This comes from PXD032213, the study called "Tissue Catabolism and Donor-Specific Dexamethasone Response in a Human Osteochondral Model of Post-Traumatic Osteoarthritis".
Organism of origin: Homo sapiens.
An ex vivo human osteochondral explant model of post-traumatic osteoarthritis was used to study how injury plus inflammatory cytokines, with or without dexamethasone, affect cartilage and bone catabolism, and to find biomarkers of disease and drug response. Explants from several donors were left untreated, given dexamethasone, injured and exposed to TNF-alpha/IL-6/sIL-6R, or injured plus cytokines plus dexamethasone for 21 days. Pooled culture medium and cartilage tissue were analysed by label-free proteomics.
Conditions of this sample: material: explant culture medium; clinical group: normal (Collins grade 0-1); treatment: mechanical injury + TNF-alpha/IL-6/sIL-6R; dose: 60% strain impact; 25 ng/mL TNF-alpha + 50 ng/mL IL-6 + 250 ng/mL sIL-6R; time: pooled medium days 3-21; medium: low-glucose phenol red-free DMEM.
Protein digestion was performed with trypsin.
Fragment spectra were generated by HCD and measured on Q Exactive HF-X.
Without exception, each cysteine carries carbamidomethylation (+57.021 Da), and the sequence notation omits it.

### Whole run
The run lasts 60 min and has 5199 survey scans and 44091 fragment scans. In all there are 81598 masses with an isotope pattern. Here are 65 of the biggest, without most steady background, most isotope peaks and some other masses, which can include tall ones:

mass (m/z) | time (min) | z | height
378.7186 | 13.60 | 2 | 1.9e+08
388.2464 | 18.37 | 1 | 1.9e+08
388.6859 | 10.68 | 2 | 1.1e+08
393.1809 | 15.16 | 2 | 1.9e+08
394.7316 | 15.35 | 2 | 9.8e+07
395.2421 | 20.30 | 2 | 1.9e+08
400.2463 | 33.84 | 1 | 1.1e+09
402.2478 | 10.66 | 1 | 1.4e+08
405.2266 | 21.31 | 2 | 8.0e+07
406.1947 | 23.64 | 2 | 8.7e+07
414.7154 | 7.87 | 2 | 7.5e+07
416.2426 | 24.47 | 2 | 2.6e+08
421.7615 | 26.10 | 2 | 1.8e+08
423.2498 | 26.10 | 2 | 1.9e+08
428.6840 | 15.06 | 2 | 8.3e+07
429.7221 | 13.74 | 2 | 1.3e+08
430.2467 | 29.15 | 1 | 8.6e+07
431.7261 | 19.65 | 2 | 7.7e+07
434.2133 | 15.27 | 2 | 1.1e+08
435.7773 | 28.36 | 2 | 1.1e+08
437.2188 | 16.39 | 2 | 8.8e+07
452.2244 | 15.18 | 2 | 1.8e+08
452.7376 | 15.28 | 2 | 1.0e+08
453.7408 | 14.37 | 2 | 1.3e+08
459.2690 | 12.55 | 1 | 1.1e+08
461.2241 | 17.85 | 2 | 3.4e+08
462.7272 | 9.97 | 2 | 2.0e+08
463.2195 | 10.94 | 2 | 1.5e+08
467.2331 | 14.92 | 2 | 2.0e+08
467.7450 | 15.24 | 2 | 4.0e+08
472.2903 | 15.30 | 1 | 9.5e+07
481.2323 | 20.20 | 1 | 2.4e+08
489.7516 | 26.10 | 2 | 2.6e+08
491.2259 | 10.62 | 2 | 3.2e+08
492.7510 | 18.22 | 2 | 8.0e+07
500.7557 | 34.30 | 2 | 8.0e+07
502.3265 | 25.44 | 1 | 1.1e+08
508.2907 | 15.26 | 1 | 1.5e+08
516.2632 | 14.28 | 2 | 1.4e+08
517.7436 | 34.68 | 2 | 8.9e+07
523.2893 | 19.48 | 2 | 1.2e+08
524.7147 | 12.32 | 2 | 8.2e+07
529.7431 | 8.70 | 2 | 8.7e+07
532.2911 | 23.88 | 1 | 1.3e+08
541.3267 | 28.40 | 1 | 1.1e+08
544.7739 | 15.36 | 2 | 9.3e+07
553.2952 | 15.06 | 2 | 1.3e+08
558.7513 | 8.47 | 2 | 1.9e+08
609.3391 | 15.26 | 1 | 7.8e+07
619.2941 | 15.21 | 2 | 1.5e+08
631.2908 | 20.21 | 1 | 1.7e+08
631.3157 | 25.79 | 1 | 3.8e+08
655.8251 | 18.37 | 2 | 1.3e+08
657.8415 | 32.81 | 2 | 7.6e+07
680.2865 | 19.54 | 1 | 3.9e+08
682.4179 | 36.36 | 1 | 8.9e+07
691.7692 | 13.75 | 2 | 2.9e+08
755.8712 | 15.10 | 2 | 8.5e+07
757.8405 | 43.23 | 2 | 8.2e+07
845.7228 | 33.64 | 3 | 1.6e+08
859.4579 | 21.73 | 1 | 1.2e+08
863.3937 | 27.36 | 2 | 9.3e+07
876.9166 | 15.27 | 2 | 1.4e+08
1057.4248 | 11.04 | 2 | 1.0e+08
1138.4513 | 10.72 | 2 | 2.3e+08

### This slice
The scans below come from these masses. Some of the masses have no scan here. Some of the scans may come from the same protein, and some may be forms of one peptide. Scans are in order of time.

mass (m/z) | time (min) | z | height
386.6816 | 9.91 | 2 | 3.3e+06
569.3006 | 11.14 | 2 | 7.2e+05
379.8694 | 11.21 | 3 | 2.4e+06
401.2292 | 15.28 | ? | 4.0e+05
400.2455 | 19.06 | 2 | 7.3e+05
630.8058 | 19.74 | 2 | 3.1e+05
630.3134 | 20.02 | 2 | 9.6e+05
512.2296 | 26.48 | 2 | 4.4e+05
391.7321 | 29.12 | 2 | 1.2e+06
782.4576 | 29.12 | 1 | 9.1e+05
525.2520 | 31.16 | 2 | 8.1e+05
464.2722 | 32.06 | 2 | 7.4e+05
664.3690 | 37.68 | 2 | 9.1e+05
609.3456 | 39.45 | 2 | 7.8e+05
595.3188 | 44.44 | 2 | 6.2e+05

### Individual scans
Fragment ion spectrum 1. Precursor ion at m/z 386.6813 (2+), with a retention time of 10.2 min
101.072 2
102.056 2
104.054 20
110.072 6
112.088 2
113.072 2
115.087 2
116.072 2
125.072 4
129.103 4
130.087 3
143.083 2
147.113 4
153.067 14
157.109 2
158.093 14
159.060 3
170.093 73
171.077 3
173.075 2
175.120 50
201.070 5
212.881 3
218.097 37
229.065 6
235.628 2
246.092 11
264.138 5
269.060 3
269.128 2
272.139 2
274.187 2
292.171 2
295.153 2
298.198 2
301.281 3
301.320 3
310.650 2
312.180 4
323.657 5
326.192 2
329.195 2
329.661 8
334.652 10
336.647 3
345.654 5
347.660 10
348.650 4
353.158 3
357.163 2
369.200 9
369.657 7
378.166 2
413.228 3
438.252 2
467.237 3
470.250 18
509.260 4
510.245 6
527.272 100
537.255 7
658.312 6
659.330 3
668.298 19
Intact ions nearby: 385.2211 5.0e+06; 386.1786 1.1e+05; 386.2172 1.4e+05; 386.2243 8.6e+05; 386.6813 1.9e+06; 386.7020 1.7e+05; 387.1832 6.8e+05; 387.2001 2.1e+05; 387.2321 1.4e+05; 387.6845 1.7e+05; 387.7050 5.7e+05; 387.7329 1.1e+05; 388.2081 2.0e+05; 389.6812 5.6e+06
Ion assignments:
y1 +R 175.12
y2 +H 312.18
y3 +T 413.23
y4 +G 470.25
y4²⁺ 235.63
y5 +G 527.27
y5²⁺ 264.14
y6 +M 658.31
y6²⁺ 329.66
b2 +NM 246.09
y1-H2O 157.11
y1-NH3 158.09
y2-NH3 295.15
y5-H2O 509.26
y5-NH3 510.25
b2-NH3 229.07
a2 218.10
p-NH3²⁺ 378.17
GGTH internal 353.16
imm. M 104.05
imm. H 110.07
imm. R-NH3 112.09
Leading candidate: NMGGTHR
Chance of being right: 0.99
Alternative assignments: nothing close
Protein: Cartilage intermediate layer protein 1 (CILP, O75339)

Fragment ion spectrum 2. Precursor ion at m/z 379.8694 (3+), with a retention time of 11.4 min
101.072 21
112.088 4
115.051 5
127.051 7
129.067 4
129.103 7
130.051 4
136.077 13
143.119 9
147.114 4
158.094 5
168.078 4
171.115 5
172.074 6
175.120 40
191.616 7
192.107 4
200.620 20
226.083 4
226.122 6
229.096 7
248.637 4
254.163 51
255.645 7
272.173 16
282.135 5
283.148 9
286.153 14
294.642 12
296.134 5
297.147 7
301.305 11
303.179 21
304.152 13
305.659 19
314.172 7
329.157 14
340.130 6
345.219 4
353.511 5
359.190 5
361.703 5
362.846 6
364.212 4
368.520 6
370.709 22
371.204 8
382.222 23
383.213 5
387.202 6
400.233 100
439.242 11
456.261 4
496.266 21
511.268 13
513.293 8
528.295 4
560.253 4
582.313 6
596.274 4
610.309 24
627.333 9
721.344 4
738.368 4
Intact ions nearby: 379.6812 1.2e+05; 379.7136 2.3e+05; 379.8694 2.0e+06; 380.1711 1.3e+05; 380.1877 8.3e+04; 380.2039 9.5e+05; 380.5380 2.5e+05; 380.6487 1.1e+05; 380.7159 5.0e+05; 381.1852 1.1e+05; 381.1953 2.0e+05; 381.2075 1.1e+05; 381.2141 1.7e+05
Ion assignments:
y1 +R 175.12
y2 +Q 303.18
y3 +P 400.23
y3²⁺ 200.62
y4 +Q 528.30
b2 +RP 254.16
b3 +Q 382.22
b3²⁺ 191.62
b4 +G 439.24
b5 +G 496.27
b5²⁺ 248.64
b6 +N 610.31
b6²⁺ 305.66
b7 +Q 738.37
y1-NH3 158.09
y2-NH3 286.15
y3-NH3²⁺ 192.11
y4-NH3 511.27
b3-H2O 364.21
b6-NH3²⁺ 297.15
b7-NH3 721.34
a6 582.31
GG internal 115.05
GN internal 172.07
PQ internal 226.12
GGN internal 229.10
imm. Q 101.07
imm. R-NH3 112.09
Leading candidate: RPQGGNQPQR
Chance of being right: 0.99
Alternative assignments: nothing close
Protein: Basic salivary proline-rich protein 3 (PRB3, Q04118) (or a close relative)

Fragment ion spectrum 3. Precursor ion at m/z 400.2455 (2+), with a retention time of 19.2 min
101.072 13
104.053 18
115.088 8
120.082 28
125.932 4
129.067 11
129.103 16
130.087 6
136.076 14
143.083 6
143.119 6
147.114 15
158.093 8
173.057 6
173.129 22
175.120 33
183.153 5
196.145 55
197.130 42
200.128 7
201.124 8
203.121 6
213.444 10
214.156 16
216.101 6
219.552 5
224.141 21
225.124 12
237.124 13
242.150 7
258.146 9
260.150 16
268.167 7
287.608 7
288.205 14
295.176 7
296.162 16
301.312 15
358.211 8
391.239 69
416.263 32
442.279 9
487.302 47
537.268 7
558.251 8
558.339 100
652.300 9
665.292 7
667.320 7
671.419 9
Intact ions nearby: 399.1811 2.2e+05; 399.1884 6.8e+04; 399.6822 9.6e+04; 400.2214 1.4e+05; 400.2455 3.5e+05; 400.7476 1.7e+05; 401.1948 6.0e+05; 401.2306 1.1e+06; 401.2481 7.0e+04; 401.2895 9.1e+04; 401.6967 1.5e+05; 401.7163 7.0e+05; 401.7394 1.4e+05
Ion assignments:
y1 +R 175.12
y2 +L 288.21
y3 +Q 416.26
y4 +A 487.30
y5 +A 558.34
y6 +L 671.42
b2 +QL 242.15
y1-NH3 158.09
b2-H2O 224.14
b2-NH3 225.12
b3-H2O 295.18
b3-NH3 296.16
a1 101.07
a2 214.16
p-H2O²⁺ 391.24
AA-CO internal 115.09
AA internal 143.08
Leading candidate: QLAAQLR
Chance of being right: 0.99
Alternative assignments: nothing close
Protein: Interleukin-11 (IL11, P20809)

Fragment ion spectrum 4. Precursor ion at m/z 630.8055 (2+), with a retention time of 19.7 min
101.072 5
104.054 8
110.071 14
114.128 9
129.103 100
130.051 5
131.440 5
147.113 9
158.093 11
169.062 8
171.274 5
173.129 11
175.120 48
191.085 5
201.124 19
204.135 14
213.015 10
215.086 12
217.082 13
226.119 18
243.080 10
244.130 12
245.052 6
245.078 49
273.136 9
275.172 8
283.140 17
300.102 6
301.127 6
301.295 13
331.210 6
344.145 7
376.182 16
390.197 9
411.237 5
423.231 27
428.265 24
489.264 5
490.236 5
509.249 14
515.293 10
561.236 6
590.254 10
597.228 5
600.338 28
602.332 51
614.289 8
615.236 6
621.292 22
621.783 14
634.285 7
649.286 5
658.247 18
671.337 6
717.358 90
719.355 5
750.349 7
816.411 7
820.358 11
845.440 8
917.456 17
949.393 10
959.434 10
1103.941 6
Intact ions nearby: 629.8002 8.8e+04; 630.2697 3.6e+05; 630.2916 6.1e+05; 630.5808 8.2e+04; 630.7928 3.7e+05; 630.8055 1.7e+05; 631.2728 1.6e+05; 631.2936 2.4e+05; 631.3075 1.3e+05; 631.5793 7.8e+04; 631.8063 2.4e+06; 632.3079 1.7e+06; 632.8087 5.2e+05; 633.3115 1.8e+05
Ion assignments:
y1 +K 147.11
y2 +G 204.14
y3 +A 275.17
y4 +N[+0.9840] 390.20
y6 +PL 600.34
y8 +SE 816.41
y9 +T 917.46
b2 +DE 245.08
b3 +V 344.15
y1-H2O 129.10
a2 217.08
Leading candidate: DEVTSEPLN[+0.9840]AGK
Chance of being right: 0.98
Alternative assignments: nothing close
Protein: Cartilage intermediate layer protein 1 (CILP, O75339)

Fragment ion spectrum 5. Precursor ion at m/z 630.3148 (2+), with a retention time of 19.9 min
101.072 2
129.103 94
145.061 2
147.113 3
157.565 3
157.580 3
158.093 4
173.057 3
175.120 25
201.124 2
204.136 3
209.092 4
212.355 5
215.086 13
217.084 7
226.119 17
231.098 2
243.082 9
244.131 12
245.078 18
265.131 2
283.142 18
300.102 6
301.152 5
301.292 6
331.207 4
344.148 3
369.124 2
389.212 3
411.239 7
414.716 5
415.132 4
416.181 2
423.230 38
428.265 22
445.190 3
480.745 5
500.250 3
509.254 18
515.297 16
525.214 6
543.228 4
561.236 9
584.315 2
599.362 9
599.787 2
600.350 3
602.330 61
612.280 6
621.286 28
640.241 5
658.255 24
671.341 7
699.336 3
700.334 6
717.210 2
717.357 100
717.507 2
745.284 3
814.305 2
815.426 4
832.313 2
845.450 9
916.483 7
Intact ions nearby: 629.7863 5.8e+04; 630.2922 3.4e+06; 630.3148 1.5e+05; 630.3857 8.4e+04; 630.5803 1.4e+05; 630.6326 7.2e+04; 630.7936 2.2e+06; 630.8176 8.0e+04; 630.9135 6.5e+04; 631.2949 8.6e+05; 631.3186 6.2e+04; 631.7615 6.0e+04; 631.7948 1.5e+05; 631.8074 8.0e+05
Compared with scan 4, this peptide measures about 0.98 Da lighter. Recurring here: scan 4's b2, b3, y1 and y2. Shifted by that mass: scan 4's y4 to 389.21, y6 to 599.36, y8 to 815.43, y9 to 916.48.
Ion assignments:
y1 +K 147.11
y2 +G 204.14
y4 +NA 389.21
y6 +PL 599.36
y8 +SE 815.43
y9 +T 916.48
b2 +DE 245.08
b3 +V 344.15
b4 +T 445.19
y1-H2O 129.10
a2 217.08
Leading candidate: DEVTSEPLNAGK
Chance of being right: 0.90
Alternative assignments: nothing close
Protein: Cartilage intermediate layer protein 1 (CILP, O75339)

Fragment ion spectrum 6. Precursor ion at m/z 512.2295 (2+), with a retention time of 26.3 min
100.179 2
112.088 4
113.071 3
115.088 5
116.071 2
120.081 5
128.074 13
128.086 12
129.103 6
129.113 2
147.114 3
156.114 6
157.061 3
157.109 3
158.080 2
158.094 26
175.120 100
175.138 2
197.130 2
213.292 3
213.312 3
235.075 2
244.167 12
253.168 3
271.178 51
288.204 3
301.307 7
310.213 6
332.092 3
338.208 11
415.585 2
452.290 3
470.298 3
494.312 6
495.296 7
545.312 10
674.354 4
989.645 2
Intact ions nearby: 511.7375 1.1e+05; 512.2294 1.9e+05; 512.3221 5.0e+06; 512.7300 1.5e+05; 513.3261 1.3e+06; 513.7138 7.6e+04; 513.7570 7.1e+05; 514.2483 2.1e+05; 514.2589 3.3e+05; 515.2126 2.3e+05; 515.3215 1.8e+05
Ion assignments: nothing assigned
Leading candidate: unknown

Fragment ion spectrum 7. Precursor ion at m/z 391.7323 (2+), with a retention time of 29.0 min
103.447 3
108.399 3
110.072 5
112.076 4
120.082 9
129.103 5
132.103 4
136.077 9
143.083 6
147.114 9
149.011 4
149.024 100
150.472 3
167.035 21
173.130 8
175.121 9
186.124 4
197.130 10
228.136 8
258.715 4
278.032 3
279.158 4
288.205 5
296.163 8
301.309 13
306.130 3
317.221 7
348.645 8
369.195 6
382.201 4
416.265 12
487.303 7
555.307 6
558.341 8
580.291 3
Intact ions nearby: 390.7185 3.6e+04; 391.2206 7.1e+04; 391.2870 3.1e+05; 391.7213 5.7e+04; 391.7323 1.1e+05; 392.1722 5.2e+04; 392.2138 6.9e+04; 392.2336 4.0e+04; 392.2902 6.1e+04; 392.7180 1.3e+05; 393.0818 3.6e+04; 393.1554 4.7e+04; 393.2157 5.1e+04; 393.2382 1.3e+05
Against scan 3, the neutral mass is about 17.03 Da lighter. Shared peaks include scan 3's y1, y2, y3, y4 and y5.
Ion assignments:
y1 +R 175.12
y2 +L 288.21
y3 +Q 416.27
y4 +A 487.30
y5 +A 558.34
b3 +[-17.0265]-QLA 296.16
a2 197.13
Leading candidate: [-17.0265]-QLAAQLR
Chance of being right: 0.99
Alternative assignments: nothing close
Protein: Interleukin-11 (IL11, P20809)

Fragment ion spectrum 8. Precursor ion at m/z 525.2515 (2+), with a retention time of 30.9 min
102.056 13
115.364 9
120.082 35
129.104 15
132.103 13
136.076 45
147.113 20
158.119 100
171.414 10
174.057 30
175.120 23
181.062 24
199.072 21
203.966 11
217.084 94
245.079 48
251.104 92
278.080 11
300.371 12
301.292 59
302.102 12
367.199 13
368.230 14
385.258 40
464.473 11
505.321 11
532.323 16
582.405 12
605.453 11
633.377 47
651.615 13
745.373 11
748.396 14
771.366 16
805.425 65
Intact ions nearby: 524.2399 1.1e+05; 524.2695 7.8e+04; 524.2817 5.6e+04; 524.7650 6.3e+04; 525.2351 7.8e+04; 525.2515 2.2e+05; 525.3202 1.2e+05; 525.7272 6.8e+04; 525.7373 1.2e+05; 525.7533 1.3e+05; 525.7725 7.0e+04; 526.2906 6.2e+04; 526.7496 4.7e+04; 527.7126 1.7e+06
Ion assignments:
y1 +R 175.12
y3 +PL 385.26
y4 +F 532.32
y5 +T 633.38
y6 +D 748.40
y7 +G 805.43
b2 +DE 245.08
b3 +G 302.10
y3-NH3 368.23
a2 217.08
imm. E 102.06
imm. F 120.08
Leading candidate: DEGDTFPLR
Chance of being right: 0.99
Alternative assignments: nothing close
Protein: Cartilage intermediate layer protein 1 (CILP, O75339)

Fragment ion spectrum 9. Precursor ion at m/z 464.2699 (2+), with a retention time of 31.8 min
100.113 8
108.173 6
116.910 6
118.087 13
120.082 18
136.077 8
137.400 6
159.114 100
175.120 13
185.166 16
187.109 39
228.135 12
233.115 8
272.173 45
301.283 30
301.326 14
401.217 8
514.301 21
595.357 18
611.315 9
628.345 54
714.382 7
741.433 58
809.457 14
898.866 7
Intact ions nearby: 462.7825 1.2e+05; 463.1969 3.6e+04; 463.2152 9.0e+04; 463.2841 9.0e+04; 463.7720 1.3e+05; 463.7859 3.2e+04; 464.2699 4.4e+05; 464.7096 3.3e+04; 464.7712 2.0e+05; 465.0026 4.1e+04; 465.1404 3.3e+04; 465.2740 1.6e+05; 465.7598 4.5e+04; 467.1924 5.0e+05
Ion assignments:
y1 +R 175.12
y2 +P 272.17
y3 +E 401.22
y4 +L 514.30
y5 +N 628.35
y6 +I 741.43
b2 +SV 187.11
y5-NH3 611.32
a2 159.11
IN internal 228.14
Leading candidate: SVINLEPR
Chance of being right: 0.99
Alternative assignments: nothing close
Protein: Cartilage intermediate layer protein 1 (CILP, O75339)

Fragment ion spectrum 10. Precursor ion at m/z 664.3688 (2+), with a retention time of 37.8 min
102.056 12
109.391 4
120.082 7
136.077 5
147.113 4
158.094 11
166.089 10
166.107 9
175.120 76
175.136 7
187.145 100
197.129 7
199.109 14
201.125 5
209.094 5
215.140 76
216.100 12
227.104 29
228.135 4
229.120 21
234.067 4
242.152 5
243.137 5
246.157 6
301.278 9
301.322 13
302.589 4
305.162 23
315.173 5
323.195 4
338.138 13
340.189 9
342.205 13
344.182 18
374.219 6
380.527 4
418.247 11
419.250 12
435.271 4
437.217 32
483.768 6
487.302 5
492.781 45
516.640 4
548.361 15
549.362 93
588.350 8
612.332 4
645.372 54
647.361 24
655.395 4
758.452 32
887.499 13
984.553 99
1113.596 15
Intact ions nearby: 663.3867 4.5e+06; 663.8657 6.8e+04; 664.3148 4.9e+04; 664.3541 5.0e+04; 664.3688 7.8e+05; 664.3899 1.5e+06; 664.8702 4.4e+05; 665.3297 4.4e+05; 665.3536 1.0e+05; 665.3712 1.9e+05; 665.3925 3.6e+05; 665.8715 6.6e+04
Ion assignments:
y1 +R 175.12
y2 +A 246.16
y3 +Q 374.22
y4 +L 487.30
y5 +T 588.35
y6 +G 645.37
y7 +L 758.45
y8 +E 887.50
y9 +P 984.55
y9²⁺ 492.78
y10 +E 1113.60
b2 +TL 215.14
b3 +E 344.18
y1-NH3 158.09
b2-H2O 197.13
a2 187.15
EP-CO internal 199.11
EP-H2O internal 209.09
EP internal 227.10
LQ internal 242.15
LE internal 243.14
LEP internal 340.19
imm. E 102.06
Leading candidate: TLEPELGTLQAR
Chance of being right: 0.99
Alternative assignments: nothing close
Protein: Interleukin-11 (IL11, P20809)

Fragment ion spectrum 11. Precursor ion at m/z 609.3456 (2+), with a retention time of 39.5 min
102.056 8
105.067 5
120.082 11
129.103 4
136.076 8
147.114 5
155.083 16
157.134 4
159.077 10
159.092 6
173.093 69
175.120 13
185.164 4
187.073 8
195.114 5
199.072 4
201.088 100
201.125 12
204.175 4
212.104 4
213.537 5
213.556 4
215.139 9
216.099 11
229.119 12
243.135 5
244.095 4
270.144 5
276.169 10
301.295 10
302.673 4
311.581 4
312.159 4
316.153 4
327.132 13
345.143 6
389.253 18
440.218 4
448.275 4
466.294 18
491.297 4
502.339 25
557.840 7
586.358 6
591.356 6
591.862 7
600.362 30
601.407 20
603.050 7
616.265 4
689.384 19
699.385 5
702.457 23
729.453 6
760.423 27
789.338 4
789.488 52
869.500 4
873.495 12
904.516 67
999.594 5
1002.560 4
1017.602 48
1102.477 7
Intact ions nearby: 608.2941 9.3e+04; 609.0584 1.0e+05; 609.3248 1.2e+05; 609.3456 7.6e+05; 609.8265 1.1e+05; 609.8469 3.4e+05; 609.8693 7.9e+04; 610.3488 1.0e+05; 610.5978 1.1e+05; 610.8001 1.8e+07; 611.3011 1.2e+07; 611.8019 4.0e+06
Ion assignments:
y1 +R 175.12
y2 +T 276.17
y3 +L 389.25
y4 +L 502.34
y5 +V 601.41
y6 +T 702.46
y7 +S 789.49
y8 +D 904.52
y9 +L 1017.60
b2 +AE 201.09
y9-H2O 999.59
a2 173.09
TV internal 201.13
LT internal 215.14
LD internal 229.12
EL internal 243.14
LDS internal 316.15
imm. E 102.06
Leading candidate: AELDSTVLLTR
Chance of being right: 0.99
Alternative assignments: nothing close
Protein: Interleukin-11 (IL11, P20809)

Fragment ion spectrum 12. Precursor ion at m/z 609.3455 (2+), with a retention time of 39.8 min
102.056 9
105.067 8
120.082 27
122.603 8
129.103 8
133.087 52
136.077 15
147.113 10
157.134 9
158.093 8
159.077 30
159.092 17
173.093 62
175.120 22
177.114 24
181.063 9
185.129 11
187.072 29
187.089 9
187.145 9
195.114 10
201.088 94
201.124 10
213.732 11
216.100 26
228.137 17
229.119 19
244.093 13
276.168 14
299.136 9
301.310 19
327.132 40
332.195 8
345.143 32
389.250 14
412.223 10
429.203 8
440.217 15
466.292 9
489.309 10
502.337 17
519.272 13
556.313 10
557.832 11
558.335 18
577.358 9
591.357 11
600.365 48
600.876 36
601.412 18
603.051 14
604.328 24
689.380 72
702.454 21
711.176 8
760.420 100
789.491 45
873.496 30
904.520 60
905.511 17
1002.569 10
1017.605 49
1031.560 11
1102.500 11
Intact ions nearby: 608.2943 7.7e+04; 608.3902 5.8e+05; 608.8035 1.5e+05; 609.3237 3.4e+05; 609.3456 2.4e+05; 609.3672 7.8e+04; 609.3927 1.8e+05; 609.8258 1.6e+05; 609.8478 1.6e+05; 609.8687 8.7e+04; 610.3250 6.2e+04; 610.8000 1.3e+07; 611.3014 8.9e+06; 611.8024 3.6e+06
The same precursor as scan 11 and at about the same time. Recurring here: that scan's y2, y3, y4, y5, y6, y7, y8 and y9.
Ion assignments:
y1 +R 175.12
y2 +T 276.17
y3 +L 389.25
y4 +L 502.34
y5 +V 601.41
y6 +T 702.45
y7 +S 789.49
y8 +D 904.52
y9 +L 1017.61
b2 +AE 201.09
b4 +LD 429.20
y1-NH3 158.09
a2 173.09
imm. E 102.06
Leading candidate: AELDSTVLLTR
Chance of being right: 0.99
Alternative assignments: nothing close
Protein: Interleukin-11 (IL11, P20809)

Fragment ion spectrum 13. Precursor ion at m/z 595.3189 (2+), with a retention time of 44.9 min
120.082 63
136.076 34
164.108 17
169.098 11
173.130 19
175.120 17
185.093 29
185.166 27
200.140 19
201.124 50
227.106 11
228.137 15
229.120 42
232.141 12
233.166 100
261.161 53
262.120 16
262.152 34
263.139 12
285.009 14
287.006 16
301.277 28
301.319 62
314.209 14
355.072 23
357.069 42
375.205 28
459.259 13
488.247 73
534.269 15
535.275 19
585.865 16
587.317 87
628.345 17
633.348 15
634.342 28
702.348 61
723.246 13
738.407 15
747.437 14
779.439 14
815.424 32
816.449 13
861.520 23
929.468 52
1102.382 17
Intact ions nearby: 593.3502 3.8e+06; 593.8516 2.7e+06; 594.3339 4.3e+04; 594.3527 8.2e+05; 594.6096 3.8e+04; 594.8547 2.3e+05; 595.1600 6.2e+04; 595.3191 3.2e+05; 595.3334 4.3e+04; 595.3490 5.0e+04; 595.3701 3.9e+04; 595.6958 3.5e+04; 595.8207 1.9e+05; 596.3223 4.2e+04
Ion assignments:
y1 +R 175.12
y2 +S 262.15
y4 +PE 488.25
y5 +V 587.32
y6 +D 702.35
y7 +L 815.42
y8 +N 929.47
b2 +LF 261.16
b3 +N 375.21
a2 233.17
NL-CO internal 200.14
LD-CO internal 201.12
PE internal 227.11
NL internal 228.14
LD internal 229.12
FN internal 262.12
imm. F 120.08
Leading candidate: LFNLDVPESR
Chance of being right: 0.99
Alternative assignments: nothing close
Protein: Cartilage intermediate layer protein 1 (CILP, O75339)

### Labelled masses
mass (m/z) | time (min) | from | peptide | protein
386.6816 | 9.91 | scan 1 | NMGGTHR | CILP
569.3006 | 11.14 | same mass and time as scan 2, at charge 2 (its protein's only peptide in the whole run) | RPQGGNQPQR | PRB3 (or a close relative) (rests on one peptide)
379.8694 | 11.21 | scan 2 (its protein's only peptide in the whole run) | RPQGGNQPQR | PRB3 (or a close relative) (rests on one peptide)
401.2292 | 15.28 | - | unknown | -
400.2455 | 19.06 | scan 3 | QLAAQLR | IL11
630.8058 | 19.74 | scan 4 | DEVTSEPLN[+0.9840]AGK | CILP
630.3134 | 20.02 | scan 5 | DEVTSEPLNAGK | CILP
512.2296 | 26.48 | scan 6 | unknown | -
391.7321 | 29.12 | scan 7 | [-17.0265]-QLAAQLR | IL11
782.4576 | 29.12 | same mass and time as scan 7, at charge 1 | [-17.0265]-QLAAQLR | IL11
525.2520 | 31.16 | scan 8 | DEGDTFPLR | CILP
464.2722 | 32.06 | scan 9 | SVINLEPR | CILP
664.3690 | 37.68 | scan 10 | TLEPELGTLQAR | IL11
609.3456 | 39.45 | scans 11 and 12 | AELDSTVLLTR | IL11
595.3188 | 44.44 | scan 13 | LFNLDVPESR | CILP

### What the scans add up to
- Scans 1, 4, 5, 8, 9 and 13: 5 peptides of Cartilage intermediate layer protein 1 (CILP, O75339). These scans cover residues 647-655, 666-677, 741-750, 776-783 and 972-978 of its 1184 residues.
- Scans 3, 7, 10, 11 and 12: 3 peptides of Interleukin-11 (IL11, P20809). These scans cover residues 37-47, 55-61 and 121-132 of its 199 residues.